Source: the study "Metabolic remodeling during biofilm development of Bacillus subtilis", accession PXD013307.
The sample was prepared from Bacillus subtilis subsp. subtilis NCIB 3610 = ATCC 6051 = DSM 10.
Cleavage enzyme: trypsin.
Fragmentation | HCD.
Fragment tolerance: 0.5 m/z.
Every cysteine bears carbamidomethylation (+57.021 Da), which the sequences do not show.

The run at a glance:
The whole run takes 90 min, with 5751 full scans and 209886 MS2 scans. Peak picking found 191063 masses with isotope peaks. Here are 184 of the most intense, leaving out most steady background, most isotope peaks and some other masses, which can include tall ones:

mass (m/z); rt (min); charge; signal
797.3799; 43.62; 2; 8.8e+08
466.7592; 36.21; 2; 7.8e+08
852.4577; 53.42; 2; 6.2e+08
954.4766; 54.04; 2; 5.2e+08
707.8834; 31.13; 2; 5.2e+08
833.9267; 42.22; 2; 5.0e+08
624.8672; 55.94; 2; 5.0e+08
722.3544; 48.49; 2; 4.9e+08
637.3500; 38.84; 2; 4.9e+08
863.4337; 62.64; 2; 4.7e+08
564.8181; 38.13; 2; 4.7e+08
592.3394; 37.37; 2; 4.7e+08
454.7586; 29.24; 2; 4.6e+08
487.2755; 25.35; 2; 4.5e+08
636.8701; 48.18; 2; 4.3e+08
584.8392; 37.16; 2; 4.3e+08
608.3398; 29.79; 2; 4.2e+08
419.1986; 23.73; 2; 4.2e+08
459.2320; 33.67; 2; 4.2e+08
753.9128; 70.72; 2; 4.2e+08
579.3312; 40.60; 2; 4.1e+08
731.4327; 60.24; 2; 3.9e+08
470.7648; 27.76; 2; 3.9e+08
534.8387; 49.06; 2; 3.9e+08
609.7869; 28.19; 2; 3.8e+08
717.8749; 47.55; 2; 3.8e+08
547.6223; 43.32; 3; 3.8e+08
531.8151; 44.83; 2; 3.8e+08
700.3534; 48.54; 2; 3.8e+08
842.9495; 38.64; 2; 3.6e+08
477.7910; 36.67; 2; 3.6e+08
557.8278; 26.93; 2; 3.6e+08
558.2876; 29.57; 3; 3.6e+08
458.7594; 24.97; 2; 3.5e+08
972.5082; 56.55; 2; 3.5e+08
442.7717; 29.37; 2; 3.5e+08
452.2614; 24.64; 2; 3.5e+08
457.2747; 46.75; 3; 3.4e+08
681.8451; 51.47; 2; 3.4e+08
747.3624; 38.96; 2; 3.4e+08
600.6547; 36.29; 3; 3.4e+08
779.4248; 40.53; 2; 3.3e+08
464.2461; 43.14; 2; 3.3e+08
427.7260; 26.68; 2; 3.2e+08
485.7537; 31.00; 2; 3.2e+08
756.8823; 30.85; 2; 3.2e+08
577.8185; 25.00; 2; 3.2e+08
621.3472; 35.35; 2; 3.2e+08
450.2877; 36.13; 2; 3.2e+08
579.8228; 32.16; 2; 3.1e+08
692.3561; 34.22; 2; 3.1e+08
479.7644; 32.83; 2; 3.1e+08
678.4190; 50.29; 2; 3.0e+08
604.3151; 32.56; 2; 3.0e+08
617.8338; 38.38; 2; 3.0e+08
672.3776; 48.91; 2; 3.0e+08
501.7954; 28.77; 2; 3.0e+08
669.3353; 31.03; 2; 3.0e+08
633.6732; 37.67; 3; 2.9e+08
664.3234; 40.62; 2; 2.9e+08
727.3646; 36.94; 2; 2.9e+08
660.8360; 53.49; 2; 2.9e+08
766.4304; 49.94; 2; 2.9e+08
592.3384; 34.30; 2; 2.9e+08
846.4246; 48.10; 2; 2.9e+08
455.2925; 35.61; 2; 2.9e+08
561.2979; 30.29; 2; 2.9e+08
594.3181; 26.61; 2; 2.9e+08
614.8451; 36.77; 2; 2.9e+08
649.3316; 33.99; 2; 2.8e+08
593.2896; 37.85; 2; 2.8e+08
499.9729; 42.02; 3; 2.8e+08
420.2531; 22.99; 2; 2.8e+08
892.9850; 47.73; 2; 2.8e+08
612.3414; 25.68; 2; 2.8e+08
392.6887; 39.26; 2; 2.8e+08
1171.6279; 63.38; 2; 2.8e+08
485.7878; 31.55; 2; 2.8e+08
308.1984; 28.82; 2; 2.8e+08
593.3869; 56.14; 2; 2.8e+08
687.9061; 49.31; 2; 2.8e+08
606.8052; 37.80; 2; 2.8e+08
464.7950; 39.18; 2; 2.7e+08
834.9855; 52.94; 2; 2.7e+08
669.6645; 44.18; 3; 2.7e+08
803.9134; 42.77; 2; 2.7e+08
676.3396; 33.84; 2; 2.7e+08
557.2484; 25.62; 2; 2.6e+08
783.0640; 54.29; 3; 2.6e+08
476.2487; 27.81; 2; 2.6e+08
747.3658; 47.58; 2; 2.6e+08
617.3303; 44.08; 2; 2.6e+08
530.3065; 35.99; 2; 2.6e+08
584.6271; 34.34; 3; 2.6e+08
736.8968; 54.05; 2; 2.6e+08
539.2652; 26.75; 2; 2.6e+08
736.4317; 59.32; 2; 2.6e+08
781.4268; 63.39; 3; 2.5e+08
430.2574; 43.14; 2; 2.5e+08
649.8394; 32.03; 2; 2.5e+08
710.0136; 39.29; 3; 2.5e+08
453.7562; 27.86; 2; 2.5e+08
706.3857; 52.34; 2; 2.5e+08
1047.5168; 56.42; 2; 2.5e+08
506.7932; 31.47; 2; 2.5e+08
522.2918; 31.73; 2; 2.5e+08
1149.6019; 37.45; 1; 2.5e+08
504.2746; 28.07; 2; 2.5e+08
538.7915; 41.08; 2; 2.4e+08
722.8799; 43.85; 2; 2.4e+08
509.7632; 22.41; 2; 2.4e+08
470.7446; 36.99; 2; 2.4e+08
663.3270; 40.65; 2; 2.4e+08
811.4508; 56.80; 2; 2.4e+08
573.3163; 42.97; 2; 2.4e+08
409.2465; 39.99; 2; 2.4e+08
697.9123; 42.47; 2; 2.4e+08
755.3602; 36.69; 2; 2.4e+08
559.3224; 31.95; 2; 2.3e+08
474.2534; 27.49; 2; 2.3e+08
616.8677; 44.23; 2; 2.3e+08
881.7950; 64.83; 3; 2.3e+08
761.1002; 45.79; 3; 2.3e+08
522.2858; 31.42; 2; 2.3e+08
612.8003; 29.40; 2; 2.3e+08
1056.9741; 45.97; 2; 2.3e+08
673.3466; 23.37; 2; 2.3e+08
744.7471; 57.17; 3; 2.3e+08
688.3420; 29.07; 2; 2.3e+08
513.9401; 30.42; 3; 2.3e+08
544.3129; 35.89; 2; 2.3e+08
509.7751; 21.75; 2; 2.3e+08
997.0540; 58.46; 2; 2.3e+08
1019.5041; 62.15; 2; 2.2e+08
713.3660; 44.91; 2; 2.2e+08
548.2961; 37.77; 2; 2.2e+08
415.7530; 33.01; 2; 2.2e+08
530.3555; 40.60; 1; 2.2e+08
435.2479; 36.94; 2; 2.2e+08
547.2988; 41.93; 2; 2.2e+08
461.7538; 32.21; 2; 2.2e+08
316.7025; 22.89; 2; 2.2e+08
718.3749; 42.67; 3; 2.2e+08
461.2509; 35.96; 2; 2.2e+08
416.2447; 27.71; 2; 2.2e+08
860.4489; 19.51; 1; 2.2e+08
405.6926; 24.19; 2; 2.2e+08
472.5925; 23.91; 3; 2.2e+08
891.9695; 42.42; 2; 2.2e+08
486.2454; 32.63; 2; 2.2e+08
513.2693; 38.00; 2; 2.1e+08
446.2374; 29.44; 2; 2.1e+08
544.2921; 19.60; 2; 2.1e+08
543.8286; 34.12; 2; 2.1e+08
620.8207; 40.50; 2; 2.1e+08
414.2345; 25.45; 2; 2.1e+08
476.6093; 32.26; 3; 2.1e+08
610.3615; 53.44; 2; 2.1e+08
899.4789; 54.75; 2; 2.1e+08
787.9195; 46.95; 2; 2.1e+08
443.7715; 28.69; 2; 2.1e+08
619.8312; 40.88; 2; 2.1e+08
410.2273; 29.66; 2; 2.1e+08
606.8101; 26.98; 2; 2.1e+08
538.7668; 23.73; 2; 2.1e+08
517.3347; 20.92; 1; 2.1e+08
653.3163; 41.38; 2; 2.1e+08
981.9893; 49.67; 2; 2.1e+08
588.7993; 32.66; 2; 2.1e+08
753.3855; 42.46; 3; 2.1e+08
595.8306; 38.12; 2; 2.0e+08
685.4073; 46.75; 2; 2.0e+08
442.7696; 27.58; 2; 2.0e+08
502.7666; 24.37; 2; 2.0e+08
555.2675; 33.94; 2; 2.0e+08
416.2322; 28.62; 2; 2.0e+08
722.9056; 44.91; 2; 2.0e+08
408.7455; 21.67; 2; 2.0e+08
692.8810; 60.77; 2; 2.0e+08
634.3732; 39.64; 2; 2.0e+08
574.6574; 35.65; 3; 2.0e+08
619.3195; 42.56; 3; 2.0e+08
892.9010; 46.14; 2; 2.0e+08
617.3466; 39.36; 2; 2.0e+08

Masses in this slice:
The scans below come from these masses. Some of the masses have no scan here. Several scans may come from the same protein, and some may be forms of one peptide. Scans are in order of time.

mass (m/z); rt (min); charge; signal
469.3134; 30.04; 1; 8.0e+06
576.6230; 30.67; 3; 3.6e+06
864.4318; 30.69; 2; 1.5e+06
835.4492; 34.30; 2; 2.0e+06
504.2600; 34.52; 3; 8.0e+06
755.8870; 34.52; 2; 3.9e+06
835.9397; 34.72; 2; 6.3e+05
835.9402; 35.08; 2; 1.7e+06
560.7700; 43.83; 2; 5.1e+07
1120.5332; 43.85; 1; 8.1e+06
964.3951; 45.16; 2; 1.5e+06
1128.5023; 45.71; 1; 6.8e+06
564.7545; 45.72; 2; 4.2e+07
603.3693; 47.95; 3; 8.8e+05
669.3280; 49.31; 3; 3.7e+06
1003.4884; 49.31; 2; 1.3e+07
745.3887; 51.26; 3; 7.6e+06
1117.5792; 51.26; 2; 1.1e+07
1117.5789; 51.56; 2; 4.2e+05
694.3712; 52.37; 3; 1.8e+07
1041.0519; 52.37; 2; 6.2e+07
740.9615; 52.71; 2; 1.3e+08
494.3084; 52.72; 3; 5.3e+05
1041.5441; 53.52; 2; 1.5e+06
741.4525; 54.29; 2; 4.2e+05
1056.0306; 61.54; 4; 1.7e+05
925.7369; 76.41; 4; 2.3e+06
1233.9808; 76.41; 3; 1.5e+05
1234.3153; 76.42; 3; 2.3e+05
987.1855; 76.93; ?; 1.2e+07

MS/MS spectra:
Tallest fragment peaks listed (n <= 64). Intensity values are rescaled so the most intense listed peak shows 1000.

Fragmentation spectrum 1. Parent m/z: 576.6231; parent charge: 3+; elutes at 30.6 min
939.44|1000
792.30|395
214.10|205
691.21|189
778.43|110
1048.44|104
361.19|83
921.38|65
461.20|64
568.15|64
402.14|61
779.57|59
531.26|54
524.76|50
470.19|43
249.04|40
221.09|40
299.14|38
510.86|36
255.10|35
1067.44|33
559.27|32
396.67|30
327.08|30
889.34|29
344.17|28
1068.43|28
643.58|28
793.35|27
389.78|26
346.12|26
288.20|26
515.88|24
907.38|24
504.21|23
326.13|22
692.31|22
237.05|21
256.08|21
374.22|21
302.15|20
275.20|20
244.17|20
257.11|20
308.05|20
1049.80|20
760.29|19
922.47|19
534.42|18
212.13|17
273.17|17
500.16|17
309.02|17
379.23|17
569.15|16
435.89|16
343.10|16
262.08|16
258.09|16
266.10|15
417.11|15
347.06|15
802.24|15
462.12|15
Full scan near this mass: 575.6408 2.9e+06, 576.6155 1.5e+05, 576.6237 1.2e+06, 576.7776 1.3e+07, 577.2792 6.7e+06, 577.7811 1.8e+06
Assigned peaks: y2 = 275.20, y3 = 374.22, y5 = 568.15, y7 = 778.43, y7²⁺ = 389.78, y8 = 907.38, y9 = 1067.44, y5 13C = 569.15, y9 13C = 1068.43
Sequences that fit:
  AVNGTAFCEPIGHVQK 0.90

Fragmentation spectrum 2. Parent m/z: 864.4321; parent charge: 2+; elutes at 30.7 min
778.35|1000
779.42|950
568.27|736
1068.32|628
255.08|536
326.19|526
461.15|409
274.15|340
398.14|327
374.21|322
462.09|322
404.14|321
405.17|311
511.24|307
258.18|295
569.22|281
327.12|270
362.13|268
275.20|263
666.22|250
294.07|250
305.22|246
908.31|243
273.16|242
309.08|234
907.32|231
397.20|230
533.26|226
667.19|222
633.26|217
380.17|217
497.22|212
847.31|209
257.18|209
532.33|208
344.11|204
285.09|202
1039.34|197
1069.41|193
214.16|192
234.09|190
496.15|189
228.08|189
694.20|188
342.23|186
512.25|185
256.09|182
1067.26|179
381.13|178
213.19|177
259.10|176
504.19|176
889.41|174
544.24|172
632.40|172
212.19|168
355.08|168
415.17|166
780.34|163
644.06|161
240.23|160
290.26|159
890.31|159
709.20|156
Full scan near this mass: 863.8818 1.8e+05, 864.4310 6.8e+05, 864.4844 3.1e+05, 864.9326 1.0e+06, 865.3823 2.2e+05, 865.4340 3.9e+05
The same neutral mass as scan 1, in a different charge state and at about the same time. Shared peaks include scan 1's y3, y5, y7 and y8.
Assigned peaks: y3 = 374.21, y4 = 511.24, y5 = 568.27, y7 = 778.35, y8 = 907.32, b3 = 285.09, b4 = 342.23, y8-H2O = 889.41, b6-H2O = 496.15, b6-NH3 = 497.22, a5 = 415.17, a7 = 633.26, a3 or y2-H2O = 257.18, y5 13C = 569.22
Sequences that fit:
  AVNGTAFCEPIGHVQK 0.99

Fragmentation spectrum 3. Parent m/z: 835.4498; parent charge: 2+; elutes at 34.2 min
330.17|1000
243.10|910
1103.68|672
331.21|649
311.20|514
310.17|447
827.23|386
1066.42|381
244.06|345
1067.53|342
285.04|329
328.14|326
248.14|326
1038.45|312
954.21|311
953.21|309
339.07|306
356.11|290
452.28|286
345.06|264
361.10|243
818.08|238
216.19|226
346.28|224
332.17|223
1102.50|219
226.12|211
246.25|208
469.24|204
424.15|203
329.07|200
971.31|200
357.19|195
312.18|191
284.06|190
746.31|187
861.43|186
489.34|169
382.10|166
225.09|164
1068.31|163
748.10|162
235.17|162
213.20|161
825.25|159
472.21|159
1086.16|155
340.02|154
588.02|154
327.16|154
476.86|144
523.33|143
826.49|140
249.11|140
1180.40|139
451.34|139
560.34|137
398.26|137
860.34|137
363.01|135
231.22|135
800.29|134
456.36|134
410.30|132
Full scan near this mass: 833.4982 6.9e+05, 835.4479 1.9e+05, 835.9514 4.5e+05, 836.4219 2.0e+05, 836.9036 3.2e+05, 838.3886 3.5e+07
Assigned peaks: y2 = 246.25, y3 = 361.10, y4 = 489.34, y7 = 746.31, y8 = 860.34, y10 = 1102.50, b3 = 243.10, b4 = 356.11, b5 = 469.24, y4-NH3 = 472.21, b3-H2O = 225.09, b3-NH3 = 226.12, b4-NH3 = 339.07, b5-H2O = 451.34, b5-NH3 = 452.28, a4 = 328.14, precursor-NH3²⁺ = 827.23
Sequences that fit:
  ANGILVNQNSGIQDVK 0.99

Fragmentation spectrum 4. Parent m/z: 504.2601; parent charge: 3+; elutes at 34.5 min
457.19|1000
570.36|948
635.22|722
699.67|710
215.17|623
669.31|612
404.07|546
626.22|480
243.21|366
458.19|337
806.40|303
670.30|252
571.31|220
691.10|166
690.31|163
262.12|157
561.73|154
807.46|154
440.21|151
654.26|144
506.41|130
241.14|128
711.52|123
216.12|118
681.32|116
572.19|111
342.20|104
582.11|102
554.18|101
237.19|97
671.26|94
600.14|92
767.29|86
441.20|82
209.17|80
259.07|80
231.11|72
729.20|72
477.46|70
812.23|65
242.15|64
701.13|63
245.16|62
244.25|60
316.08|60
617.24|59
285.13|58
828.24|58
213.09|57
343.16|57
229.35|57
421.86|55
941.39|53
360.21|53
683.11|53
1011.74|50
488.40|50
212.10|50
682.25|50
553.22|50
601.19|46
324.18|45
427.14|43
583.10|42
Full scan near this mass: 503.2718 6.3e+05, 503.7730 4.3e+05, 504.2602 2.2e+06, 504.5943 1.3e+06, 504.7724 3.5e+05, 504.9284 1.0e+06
Assigned peaks: y3 = 360.21, y4 = 457.19, y6 = 669.31, y7 = 806.40, y7²⁺ = 404.07, y8²⁺ = 477.46, y11²⁺ = 635.22, y12²⁺ = 699.67, b2 = 243.21, b7²⁺ = 421.86, b8 = 941.39, y3-H2O = 342.20, y4-NH3 = 440.21, y5-NH3 = 553.22, y12-H2O²⁺ = 690.31, a2 = 215.17, y10-NH3²⁺ or y10-H2O²⁺ = 561.73, y5 or y10²⁺ = 570.36, y4 13C = 458.19, y6 13C = 670.30, y7 13C = 807.46
Sequences that fit:
  LEEEGFHVIPNAR 0.99

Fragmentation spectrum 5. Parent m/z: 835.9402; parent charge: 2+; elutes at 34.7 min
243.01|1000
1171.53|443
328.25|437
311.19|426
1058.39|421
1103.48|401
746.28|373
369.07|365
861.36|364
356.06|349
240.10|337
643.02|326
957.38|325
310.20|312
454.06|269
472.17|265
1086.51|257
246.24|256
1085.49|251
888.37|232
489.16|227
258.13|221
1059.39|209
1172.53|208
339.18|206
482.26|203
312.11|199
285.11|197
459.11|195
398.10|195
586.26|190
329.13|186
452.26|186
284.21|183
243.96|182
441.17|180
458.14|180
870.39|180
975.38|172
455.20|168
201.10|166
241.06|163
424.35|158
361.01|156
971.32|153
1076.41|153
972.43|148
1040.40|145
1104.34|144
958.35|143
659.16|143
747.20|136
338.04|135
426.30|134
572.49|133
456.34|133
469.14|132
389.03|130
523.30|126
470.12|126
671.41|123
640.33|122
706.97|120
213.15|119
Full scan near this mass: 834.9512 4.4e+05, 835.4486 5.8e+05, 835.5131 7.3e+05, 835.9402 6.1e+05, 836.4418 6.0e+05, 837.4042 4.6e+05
Against scan 3, the neutral mass is about 0.98 Da heavier. Shared peaks include scan 3's b3, b4, b5, y2, y3, y4 and y7.
Assigned peaks: y2 = 246.24, y3 = 361.01, y4 = 489.16, y6 = 659.16, y7 = 746.28, y8 = 861.36, y10 = 1103.48, b3 = 243.01, b4 = 356.06, b5 = 469.14, y4-NH3 = 472.17, b4-H2O = 338.04, b4-NH3 = 339.18, b5-NH3 = 452.26, a5 = 441.17, y7 13C = 747.20, y10 13C = 1104.34
Sequences that fit:
  ANGILVNQN[Deamidated]SGIQDVK 0.95

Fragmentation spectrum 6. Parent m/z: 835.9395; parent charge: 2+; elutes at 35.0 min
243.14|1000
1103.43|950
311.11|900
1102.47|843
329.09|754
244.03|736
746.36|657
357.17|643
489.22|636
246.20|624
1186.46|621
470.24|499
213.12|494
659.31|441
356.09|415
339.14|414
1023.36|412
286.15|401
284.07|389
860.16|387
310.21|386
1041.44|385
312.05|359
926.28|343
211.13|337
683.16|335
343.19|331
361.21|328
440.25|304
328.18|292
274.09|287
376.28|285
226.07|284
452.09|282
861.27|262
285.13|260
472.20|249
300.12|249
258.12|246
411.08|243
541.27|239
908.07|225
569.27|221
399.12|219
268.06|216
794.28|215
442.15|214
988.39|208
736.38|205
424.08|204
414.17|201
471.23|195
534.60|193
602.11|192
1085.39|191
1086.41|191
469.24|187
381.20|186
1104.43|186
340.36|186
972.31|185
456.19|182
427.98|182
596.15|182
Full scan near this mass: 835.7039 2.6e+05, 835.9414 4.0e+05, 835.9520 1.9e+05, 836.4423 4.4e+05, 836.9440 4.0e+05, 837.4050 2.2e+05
Same precursor as scan 5 and at about the same time. A modification may sit on another residue here, which would move the fragments between the two sites. Recurring here: scan 5's y2, y3, y4, y6 and y7.
Assigned peaks: y2 = 246.20, y3 = 361.21, y4 = 489.22, y6 = 659.31, y7 = 746.36, y9 = 988.39, y10 = 1102.47, b4 = 357.17, b5 = 470.24, b6 = 569.27, y4-NH3 = 472.20, b3-H2O = 226.07, b4-H2O = 339.14, b8-NH3 = 794.28, a5 = 442.15, a6 = 541.27
Sequences that fit:
  AN[Deamidated]GILVNQNSGIQDVK 0.95

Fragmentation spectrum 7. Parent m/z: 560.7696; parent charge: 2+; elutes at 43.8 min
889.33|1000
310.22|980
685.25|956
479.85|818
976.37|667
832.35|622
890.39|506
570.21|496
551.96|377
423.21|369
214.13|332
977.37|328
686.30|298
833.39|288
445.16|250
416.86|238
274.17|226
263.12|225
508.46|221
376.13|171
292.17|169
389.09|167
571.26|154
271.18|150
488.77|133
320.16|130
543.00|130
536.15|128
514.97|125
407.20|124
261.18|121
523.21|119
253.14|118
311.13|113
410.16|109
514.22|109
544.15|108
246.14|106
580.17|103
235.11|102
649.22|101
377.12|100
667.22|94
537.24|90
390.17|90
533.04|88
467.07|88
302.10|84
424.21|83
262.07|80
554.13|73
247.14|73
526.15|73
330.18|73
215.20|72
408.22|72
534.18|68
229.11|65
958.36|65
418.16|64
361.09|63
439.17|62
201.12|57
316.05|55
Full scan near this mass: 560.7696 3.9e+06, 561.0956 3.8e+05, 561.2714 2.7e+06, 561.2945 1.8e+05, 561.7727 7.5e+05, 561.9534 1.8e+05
Assigned peaks: y2 = 310.22, y3 = 423.21, y4 = 570.21, y5 = 685.25, y6 = 832.35, y6²⁺ = 416.86, y7 = 889.33, y7²⁺ = 445.16, y8 = 976.37, y8²⁺ = 488.77, y2-H2O = 292.17, y5-H2O = 667.22, y8-H2O = 958.36, b5-H2O = 418.16, b6-H2O = 533.04, precursor-H2O²⁺ = 551.96, y3 13C = 424.21, y4 13C = 571.26, y5 13C = 686.30, y6 13C = 833.39, y7 13C = 890.39, y8 13C = 977.37
Sequences that fit:
  GSSGFDFLYK 0.99

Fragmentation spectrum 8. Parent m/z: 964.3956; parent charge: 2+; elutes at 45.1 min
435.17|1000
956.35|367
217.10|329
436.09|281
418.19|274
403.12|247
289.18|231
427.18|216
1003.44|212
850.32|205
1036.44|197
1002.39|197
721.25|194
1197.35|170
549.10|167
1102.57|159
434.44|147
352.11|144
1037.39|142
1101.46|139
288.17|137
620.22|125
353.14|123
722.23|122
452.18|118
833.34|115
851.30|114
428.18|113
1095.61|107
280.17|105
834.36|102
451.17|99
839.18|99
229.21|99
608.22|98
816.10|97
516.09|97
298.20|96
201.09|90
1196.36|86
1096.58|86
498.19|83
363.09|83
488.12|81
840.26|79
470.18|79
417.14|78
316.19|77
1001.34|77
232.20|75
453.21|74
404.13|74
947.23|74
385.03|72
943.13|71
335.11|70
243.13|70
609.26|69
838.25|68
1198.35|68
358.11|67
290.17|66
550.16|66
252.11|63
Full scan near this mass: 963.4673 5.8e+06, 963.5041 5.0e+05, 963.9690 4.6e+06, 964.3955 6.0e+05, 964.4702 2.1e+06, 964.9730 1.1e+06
Assigned peaks: y2 = 232.20, y3 = 289.18, y4 = 418.19, y5 = 549.10, y6 = 620.22, y7 = 721.25, y8 = 850.32, y9 = 1036.44, y10 = 1196.36, b2 = 217.10, b3 = 288.17, b4 = 403.12, b5 = 516.09, y8-NH3 = 833.34, b4-H2O = 385.03, b5-H2O = 498.19, a5 = 488.12, precursor-NH3²⁺ = 956.35, b4 13C = 404.13, y5 13C = 550.16, y8 13C = 851.30, y9 13C = 1037.39
Sequences that fit:
  SEADLESCWETAMEGGR 0.99

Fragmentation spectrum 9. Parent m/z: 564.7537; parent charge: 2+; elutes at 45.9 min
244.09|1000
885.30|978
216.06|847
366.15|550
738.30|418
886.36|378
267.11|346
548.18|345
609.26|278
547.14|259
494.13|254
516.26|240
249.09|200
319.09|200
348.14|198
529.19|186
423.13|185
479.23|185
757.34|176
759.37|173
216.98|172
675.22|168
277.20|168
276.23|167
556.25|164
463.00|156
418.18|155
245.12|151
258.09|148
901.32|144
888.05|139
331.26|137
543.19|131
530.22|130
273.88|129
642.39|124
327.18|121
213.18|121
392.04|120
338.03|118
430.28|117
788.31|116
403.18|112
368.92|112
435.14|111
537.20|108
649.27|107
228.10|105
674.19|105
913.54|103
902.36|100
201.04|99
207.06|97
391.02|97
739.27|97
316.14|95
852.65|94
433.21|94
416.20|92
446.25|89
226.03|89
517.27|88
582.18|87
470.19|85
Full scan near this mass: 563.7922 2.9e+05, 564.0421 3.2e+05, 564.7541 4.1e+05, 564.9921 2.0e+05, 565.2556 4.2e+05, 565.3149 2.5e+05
Assigned peaks: y2 = 276.23, y3 = 423.13, y4 = 494.13, y5 = 609.26, y6 = 738.30, y7 = 885.30, b2 = 244.09, b3 = 391.02, y2-H2O = 258.09, b2-H2O = 226.03, a2 = 216.06, y6 13C = 739.27, y7 13C = 886.36
Sequences that fit:
  GWFEDAFEK 0.99

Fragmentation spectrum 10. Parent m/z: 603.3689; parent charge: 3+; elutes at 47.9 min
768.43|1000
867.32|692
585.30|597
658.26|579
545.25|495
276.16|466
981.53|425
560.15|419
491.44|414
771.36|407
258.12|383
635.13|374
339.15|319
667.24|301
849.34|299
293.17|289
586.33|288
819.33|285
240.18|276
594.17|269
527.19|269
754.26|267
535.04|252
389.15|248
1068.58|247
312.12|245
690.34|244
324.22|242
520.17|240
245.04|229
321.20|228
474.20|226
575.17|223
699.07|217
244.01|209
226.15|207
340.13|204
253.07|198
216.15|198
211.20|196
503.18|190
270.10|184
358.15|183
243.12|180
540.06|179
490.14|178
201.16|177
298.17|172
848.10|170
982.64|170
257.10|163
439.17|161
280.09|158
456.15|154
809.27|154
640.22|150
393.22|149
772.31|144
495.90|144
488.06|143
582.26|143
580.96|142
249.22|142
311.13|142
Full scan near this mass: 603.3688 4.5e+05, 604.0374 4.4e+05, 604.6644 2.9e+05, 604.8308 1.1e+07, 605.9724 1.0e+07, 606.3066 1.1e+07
Assigned peaks: y2 = 276.16, y3 = 474.20, y4 = 545.25, y5 = 658.26, y6 = 771.36, y8 = 981.53, y8²⁺ = 491.44, y9 = 1068.58, y9²⁺ = 535.04, y11²⁺ = 635.13, y12²⁺ = 699.07, y14²⁺ = 819.33, y15²⁺ = 848.10, y3-H2O = 456.15, y6 13C = 772.31, y8 13C = 982.64
Sequences that fit:
  IGIQQSLSPLLIAK[Butyryl]EK 0.65
  IGIQQSLSPLLIAKEK[Butyryl] 0.05
The peaks do not settle the modification site.

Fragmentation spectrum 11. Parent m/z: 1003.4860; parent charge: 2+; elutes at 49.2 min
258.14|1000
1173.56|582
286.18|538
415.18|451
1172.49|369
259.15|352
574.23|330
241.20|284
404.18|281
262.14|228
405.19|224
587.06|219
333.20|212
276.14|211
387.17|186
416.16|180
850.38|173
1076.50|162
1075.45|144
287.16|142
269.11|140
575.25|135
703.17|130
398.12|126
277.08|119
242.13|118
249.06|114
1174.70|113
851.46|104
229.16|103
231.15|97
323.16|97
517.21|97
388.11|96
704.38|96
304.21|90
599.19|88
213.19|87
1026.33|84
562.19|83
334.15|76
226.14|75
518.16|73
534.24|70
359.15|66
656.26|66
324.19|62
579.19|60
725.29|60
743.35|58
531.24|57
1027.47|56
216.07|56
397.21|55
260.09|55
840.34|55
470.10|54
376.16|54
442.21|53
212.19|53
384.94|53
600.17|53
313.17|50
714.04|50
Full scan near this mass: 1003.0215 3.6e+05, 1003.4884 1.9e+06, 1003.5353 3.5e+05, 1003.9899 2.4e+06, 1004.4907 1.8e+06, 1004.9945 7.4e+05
Assigned peaks: y2 = 262.14, y3 = 333.20, y4 = 404.18, y5 = 517.21, y6 = 574.23, y7 = 703.17, y8 = 850.38, y10 = 1075.45, y11 = 1172.49, y11²⁺ = 587.06, b2 = 286.18, b3 = 415.18, b4 = 562.19, b3-H2O = 397.21, a2 = 258.14, a4 = 534.24, a3 or y4-NH3 = 387.17, y6 13C = 575.25, y8 13C = 851.46
Sequences that fit:
  WVEFQSGPPQFEGLAADK 0.99

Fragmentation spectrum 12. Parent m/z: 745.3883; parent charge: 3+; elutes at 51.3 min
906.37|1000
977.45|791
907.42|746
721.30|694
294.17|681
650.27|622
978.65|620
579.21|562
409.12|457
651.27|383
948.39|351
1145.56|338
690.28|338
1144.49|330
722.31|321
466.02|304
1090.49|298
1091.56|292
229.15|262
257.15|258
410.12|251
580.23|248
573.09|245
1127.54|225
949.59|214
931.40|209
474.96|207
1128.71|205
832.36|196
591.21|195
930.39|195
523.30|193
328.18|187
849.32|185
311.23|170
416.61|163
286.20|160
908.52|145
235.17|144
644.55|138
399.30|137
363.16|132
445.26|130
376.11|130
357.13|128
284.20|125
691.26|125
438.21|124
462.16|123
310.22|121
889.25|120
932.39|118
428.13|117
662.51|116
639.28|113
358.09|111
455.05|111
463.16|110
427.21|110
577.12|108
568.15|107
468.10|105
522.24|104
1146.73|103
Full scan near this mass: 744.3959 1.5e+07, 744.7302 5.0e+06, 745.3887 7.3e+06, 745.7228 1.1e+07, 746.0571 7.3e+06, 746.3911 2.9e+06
Assigned peaks: y2 = 294.17, y3 = 409.12, y4 = 522.24, y5 = 579.21, y6 = 650.27, y7 = 721.30, y8 = 849.32, y9 = 906.37, y10 = 977.45, y11 = 1090.49, b2 = 229.15, b3 = 376.11, b5 = 591.21, b6 = 690.28, b9 = 948.39, b11 = 1144.49, y8-NH3 = 832.36, b9-H2O or y19²⁺ = 930.39, y5 13C = 580.23, b6 13C = 691.26, y7 13C = 722.31, y9 13C = 907.42, b9 13C = 949.59
Sequences that fit:
  LDFSQVGNSPVIAGQAAGIDFK 0.99

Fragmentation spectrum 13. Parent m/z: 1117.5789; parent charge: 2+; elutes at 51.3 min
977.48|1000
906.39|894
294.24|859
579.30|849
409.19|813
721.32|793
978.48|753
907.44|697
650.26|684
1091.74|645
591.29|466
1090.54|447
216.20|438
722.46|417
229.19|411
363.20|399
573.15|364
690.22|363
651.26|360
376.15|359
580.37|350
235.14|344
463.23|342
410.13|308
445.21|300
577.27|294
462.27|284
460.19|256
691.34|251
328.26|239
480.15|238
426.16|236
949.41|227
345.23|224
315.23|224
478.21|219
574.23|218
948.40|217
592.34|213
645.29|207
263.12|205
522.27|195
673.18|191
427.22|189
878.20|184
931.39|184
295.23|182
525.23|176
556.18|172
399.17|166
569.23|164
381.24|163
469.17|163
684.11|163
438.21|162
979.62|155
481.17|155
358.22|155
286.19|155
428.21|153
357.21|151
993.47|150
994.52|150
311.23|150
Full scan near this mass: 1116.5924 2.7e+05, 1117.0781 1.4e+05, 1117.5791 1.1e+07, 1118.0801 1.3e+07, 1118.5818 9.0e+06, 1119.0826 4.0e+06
The same neutral mass as scan 12, in a different charge state and at about the same time. The peaks in common include scan 12's y3, y4, y5, y6, y7, y9, y10 and y11.
Assigned peaks: y2 = 294.24, y3 = 409.19, y4 = 522.27, y5 = 579.30, y6 = 650.26, y7 = 721.32, y9 = 906.39, y10 = 977.48, y11 = 1090.54, b2 = 229.19, b3 = 376.15, b4 = 463.23, b5 = 591.29, b6 = 690.22, b9 = 948.40, b3-H2O = 358.22, b4-H2O = 445.21, b5-H2O = 573.15, b9-NH3 = 931.39, y3 13C = 410.13, y5 13C = 580.37, b5 13C = 592.34, y6 13C = 651.26, y7 13C = 722.46, y10 13C = 978.48
Sequences that fit:
  LDFSQVGNSPVIAGQAAGIDFK 0.99

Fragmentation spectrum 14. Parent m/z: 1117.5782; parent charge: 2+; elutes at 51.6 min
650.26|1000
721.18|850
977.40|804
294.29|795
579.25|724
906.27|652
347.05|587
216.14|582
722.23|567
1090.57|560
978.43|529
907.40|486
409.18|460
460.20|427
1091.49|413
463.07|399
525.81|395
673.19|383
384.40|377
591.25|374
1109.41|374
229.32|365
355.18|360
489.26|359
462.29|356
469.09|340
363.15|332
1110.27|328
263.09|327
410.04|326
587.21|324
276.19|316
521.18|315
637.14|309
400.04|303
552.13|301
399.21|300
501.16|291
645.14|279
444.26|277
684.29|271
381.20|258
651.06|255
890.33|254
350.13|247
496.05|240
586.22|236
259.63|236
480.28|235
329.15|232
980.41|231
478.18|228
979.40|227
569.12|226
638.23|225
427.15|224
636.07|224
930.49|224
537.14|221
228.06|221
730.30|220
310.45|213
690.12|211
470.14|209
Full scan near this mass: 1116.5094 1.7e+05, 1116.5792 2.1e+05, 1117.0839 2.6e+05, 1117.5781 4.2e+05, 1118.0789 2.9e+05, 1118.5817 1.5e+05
Same neutral mass as scan 12, at another charge and at about the same time. Shared peaks include that scan's b5, y3, y5, y6, y7, y9, y10 and y11.
Assigned peaks: y3 = 409.18, y5 = 579.25, y6 = 650.26, y7 = 721.18, y9 = 906.27, y10 = 977.40, y11 = 1090.57, b4 = 463.07, b5 = 591.25, b7-NH3 = 730.30, y9 13C = 907.40, y10 13C = 978.43, y11 13C = 1091.49
Sequences that fit:
  LDFSQVGNSPVIAGQAAGIDFK 0.99

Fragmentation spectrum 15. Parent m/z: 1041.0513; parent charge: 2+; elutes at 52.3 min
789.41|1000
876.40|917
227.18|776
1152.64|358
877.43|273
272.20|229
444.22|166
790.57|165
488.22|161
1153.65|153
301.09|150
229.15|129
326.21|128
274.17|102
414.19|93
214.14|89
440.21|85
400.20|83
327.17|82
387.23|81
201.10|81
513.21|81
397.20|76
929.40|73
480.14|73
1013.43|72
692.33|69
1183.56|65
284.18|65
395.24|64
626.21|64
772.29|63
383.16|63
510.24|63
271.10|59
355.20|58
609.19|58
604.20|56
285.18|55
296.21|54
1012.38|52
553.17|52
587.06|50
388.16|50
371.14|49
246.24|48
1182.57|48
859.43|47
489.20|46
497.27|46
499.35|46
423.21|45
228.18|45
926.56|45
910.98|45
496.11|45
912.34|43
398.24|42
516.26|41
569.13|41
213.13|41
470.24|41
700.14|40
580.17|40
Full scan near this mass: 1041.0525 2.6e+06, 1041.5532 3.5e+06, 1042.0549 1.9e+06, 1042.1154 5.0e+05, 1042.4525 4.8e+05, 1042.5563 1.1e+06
Assigned peaks: y2 = 274.17, y3 = 387.23, y4 = 488.22, y6 = 692.33, y7 = 789.41, y8 = 876.40, y10 = 1152.64, b2 = 227.18, b3 = 326.21, b4 = 440.21, b5 = 497.27, b6 = 626.21, b9 = 929.40, y4-H2O = 470.24, y8-NH3 = 859.43, b4-NH3 = 423.21, b5-NH3 = 480.14, b6-NH3 = 609.19, b9-NH3 = 912.34, y4 13C = 489.20, y7 13C = 790.57, y8 13C = 877.43, y10 13C = 1153.65
Sequences that fit:
  ILVNGESTDLYSPGFTLVR 0.99

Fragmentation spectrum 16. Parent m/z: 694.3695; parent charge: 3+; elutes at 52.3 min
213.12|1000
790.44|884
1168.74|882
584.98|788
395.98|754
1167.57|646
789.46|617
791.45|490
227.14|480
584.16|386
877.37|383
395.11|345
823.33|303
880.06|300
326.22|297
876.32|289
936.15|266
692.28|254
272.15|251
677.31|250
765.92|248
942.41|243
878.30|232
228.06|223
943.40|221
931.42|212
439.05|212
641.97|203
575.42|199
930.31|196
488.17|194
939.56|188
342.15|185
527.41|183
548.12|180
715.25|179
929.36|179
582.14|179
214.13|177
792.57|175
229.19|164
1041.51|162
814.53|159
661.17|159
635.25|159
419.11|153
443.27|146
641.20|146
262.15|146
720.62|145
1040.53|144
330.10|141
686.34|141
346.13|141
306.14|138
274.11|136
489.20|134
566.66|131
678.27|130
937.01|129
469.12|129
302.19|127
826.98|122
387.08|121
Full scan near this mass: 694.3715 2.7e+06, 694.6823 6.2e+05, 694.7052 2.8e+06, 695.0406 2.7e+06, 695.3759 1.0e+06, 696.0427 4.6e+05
The same neutral mass as scan 15, at another charge and at about the same time. Shared peaks include scan 15's b2, b3, b9, y2, y4, y6 and y7.
Assigned peaks: y2 = 274.11, y4 = 488.17, y5 = 635.25, y6 = 692.28, y7 = 789.46, y7²⁺ = 395.11, b2 = 227.14, b3 = 326.22, b8 = 814.53, b9 = 929.36, b13-H2O²⁺ = 686.34
Sequences that fit:
  ILVNGESTDLYSPGFTLVR 0.99

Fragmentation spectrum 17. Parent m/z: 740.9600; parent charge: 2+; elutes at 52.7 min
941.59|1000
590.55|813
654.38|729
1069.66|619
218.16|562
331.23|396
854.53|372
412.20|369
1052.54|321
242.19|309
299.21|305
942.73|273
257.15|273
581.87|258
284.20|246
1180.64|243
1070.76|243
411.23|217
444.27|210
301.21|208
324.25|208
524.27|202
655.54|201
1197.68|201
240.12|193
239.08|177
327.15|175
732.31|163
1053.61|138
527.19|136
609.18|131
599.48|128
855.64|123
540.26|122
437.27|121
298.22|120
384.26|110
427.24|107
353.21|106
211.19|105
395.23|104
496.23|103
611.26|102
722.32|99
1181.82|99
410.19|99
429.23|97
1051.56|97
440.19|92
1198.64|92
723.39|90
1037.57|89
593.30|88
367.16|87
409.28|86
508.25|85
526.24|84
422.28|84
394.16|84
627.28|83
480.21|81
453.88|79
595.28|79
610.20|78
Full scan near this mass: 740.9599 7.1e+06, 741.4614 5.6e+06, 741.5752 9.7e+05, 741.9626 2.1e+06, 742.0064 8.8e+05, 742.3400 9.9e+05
Assigned peaks: y2 = 218.16, y3 = 331.23, y4 = 444.27, y6 = 654.38, y8 = 854.53, y9 = 941.59, y10 = 1069.66, y11 = 1197.68, y11²⁺ = 599.48, b3 = 284.20, b4 = 412.20, b5 = 540.26, b6 = 627.28, b10 = 1037.57, y4-NH3 = 427.24, y11-NH3 = 1180.64, b4-H2O = 394.16, b4-NH3 = 395.23, b7-H2O = 722.32, a4 = 384.26, y6 13C = 655.54, y8 13C = 855.64, y9 13C = 942.73, y10 13C = 1070.76, y11-NH3 13C = 1181.82, y11 13C = 1198.64
Sequences that fit:
  IGIQQSLSPLLIAK 0.99

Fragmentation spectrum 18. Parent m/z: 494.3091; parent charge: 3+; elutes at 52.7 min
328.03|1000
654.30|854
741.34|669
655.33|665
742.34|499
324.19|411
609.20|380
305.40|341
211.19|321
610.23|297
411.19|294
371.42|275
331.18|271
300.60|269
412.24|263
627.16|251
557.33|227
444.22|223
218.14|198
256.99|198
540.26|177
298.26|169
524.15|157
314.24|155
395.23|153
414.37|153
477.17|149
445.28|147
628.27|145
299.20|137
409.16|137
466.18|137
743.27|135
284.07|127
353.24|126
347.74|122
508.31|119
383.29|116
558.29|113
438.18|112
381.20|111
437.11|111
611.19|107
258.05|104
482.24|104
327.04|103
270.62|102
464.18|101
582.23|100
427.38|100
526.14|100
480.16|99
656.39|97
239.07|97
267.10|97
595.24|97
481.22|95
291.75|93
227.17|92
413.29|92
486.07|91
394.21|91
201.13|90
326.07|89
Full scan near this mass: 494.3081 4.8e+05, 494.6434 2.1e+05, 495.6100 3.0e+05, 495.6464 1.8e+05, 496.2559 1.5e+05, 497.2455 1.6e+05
The same neutral mass as scan 17, in a different charge state and at about the same time. Recurring here: scan 17's b3, b5, y2, y3, y4 and y6.
Assigned peaks: y2 = 218.14, y3 = 331.18, y4 = 444.22, y5 = 557.33, y6 = 654.30, y7 = 741.34, y7²⁺ = 371.42, b3 = 284.07, b5 = 540.26, b8²⁺ = 414.37, b4-H2O = 394.21, y5 13C = 558.29
Sequences that fit:
  IGIQQSLSPLLIAK 0.99

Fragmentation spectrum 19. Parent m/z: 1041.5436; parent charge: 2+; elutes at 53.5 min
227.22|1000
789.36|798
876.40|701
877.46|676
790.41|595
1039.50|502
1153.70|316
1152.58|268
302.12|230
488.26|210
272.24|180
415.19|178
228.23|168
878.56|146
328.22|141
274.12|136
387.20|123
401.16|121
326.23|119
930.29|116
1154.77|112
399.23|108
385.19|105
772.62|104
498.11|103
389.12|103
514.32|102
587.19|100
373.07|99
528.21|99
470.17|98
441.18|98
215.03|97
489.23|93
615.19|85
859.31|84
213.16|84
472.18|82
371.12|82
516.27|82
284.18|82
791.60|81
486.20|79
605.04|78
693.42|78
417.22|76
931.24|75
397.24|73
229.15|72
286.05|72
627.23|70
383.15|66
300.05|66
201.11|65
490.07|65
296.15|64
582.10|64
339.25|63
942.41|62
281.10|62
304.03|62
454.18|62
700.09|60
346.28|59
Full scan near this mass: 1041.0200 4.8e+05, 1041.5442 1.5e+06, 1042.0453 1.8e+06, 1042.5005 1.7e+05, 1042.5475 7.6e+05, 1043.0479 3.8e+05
Relative to scan 15, the neutral mass is about 0.98 Da heavier. Shared peaks include scan 15's b2, b3, y2, y3, y4, y7, y8 and y10.
Assigned peaks: y2 = 274.12, y3 = 387.20, y4 = 488.26, y7 = 789.36, y8 = 876.40, y9 = 1039.50, y10 = 1152.58, b2 = 227.22, b3 = 326.23, b4 = 441.18, b5 = 498.11, b6 = 627.23, b9 = 930.29, y8-NH3 = 859.31, a5 or y4-H2O = 470.17, y4 13C = 489.23, b9 13C = 931.24
Sequences that fit:
  ILVN[Deamidated]GESTDLYSPGFTLVR 0.98

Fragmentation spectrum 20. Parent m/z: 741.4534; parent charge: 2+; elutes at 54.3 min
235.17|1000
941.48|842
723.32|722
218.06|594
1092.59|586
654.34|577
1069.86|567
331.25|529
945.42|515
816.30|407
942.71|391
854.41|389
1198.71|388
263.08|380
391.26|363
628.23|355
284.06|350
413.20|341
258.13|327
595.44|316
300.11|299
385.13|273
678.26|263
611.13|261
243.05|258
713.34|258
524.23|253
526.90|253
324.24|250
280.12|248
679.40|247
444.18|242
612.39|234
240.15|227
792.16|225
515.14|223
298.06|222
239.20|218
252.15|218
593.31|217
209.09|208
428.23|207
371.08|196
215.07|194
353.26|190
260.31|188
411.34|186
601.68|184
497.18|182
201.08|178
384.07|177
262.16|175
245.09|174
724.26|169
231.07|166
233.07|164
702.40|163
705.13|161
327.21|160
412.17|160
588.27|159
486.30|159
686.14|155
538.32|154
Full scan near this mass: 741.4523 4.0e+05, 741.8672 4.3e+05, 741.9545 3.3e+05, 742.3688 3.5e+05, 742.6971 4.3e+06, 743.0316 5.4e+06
Compared with scan 18, the neutral mass is about 0.99 Da heavier. Shared peaks include that scan's b3, y2, y3, y4 and y6.
Assigned peaks: y2 = 218.06, y3 = 331.25, y4 = 444.18, y6 = 654.34, y8 = 854.41, y9 = 941.48, y11 = 1198.71, b3 = 284.06, b4 = 413.20, b6 = 628.23, y2-NH3 = 201.08, b5-NH3 = 524.23, b6-NH3 = 611.13, b7-H2O = 723.32, a4 = 385.13, a7 = 713.34
Sequences that fit:
  IGIQ[Deamidated]QSLSPLLIAK 0.95

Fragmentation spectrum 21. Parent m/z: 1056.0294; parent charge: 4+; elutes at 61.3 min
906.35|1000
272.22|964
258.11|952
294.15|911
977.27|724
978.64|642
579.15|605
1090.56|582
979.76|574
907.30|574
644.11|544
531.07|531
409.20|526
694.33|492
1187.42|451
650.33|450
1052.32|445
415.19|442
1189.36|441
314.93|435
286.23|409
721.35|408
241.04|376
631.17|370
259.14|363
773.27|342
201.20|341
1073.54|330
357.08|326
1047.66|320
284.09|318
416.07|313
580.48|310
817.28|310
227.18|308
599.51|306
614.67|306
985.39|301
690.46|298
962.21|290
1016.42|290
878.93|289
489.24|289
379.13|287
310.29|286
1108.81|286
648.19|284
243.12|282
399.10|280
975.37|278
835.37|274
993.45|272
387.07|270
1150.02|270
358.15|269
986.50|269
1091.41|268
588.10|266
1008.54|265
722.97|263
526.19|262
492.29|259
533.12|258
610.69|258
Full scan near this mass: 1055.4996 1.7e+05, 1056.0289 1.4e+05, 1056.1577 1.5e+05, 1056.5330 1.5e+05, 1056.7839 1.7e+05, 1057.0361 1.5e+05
Against scan 13, this peptide measures about 1986.95 Da heavier. Shared peaks include scan 13's y2, y3, y5, y6, y7, y9 and y11.
Assigned peaks: y2 = 294.15, y3 = 409.20, y5 = 579.15, y6 = 650.33, y7 = 721.35, y9 = 906.35, y10²⁺ = 489.24, y11 = 1090.56, b2 = 286.23, b3 = 415.19, a2 = 258.11, b20²⁺ or y22-H2O²⁺ = 1108.81, y9 13C = 907.30, y11 13C = 1091.41
Sequences that fit:
  WVEFQSGPPQFEGLAADKLDFSQVGNSPVIAGQAAGIDFK 0.90

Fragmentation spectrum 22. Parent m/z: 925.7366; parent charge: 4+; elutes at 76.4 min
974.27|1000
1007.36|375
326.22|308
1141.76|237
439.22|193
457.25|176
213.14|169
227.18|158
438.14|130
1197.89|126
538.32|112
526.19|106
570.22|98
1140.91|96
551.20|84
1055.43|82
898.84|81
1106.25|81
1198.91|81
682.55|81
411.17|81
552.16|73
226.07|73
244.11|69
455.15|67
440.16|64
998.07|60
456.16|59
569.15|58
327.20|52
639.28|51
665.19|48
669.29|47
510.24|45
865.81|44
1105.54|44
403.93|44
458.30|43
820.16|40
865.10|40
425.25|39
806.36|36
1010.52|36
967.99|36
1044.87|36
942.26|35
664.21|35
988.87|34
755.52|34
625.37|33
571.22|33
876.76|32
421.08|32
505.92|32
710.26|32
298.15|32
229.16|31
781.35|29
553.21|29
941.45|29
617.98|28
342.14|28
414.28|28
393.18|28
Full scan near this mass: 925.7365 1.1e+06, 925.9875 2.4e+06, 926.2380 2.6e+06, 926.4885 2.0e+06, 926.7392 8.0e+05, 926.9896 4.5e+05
Relative to scan 4, this peptide measures about 2189.16 Da heavier. Recurring here: scan 4's y4, y6 and y7.
Assigned peaks: y4 = 457.25, y5 = 570.22, y6 = 669.29, y7 = 806.36, y9 = 1010.52, y18²⁺ = 1055.43, y19²⁺ = 1105.54, y20²⁺ = 1140.91, y21²⁺ = 1197.89, y24³⁺ = 898.84, b2 = 244.11, b5 = 569.15, b7 = 781.35, b9 = 1007.36, b2-H2O = 226.07, b4-H2O = 438.14, b5-H2O = 551.20, b6-H2O = 664.21, y4-H2O or b4-NH3 = 439.22, y4 13C = 458.30, y5 13C = 571.22
Sequences that fit:
  ENPDLIVPEVEAIATDELLKLEEEGFHVIPNAR 0.99

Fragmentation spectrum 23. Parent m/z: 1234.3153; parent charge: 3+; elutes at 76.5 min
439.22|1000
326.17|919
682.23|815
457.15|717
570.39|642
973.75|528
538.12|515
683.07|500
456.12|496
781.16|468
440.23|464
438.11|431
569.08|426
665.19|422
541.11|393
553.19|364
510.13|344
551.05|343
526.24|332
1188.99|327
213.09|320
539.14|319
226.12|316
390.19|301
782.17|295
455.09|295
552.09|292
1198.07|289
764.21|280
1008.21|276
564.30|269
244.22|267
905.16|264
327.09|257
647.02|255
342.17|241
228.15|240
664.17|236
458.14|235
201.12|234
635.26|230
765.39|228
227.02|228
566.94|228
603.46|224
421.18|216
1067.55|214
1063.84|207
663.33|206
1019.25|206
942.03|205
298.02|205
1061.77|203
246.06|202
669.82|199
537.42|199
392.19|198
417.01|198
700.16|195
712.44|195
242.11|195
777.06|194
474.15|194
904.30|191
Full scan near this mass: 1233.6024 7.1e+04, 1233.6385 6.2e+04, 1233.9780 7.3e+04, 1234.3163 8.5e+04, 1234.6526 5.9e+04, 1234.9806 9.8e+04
Assigned peaks: y2 = 246.06, y4 = 457.15, y5 = 570.39, y21²⁺ = 1198.07, b4 = 456.12, b5 = 569.08, b6 = 682.23, b7 = 781.16, y2-H2O = 228.15, y4-H2O = 439.22, b4-H2O = 438.11, b6-H2O = 664.17, b7-NH3 = 764.21, y4 13C = 458.14, b7 13C = 782.17
Sequences that fit:
  ENPDLIVPEVEAIATDELLKLEEEGFHVIPNAR at M+1 0.90

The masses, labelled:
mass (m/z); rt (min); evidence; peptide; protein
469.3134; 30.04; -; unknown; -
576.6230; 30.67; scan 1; AVNGTAFCEPIGHVQK; purT
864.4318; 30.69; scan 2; AVNGTAFCEPIGHVQK; purT
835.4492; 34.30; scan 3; ANGILVNQNSGIQDVK; ssuA
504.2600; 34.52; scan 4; LEEEGFHVIPNAR; purT
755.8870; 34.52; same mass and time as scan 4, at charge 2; LEEEGFHVIPNAR; purT
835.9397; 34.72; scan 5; ANGILVNQN[Deamidated]SGIQDVK; ssuA
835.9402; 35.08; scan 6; AN[Deamidated]GILVNQNSGIQDVK; ssuA
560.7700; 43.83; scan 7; GSSGFDFLYK; ssuA
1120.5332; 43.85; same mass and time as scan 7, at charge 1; GSSGFDFLYK; ssuA
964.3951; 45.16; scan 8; SEADLESCWETAMEGGR; purT
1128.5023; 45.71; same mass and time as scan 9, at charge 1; GWFEDAFEK; ssuA
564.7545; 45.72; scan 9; GWFEDAFEK; ssuA
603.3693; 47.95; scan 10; IGIQQSLSPLLIAK[Butyryl]EK (uncertain); ssuA, if the peptide is right
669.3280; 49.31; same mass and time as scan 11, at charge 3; WVEFQSGPPQFEGLAADK; ssuA
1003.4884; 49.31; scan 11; WVEFQSGPPQFEGLAADK; ssuA
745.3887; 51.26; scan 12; LDFSQVGNSPVIAGQAAGIDFK; ssuA
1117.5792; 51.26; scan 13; LDFSQVGNSPVIAGQAAGIDFK; ssuA
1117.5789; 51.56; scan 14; LDFSQVGNSPVIAGQAAGIDFK; ssuA
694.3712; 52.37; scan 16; ILVNGESTDLYSPGFTLVR; ssuA
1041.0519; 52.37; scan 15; ILVNGESTDLYSPGFTLVR; ssuA
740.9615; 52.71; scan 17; IGIQQSLSPLLIAK; ssuA
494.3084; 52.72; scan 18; IGIQQSLSPLLIAK; ssuA
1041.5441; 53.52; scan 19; ILVN[Deamidated]GESTDLYSPGFTLVR; ssuA
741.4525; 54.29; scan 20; IGIQ[Deamidated]QSLSPLLIAK; ssuA
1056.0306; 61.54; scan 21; WVEFQSGPPQFEGLAADKLDFSQVGNSPVIAGQAAGIDFK; ssuA
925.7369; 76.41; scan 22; ENPDLIVPEVEAIATDELLKLEEEGFHVIPNAR; purT
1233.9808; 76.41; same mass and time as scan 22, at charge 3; ENPDLIVPEVEAIATDELLKLEEEGFHVIPNAR; purT
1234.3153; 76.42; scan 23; ENPDLIVPEVEAIATDELLKLEEEGFHVIPNAR at M+1; purT
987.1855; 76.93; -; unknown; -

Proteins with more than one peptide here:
- Scans 1, 2, 4, 8, 22 and 23: 4 peptides of Formate-dependent phosphoribosylglycinamide formyltransferase (purT, P39771). These scans cover residues 66-98, 162-178 and 203-218 of its 384 residues.
- Scans 3, 5, 6, 7, 9, 11, 12, 13, 14, 15, 16, 17, 18, 19, 20 and 21: 8 peptides of Putative aliphatic sulfonates-binding protein (ssuA, P40400). These scans cover residues 35-48, 51-59, 66-105, 116-131, 143-152 and 204-222 of its 332 residues. Scan 10 may belong here too.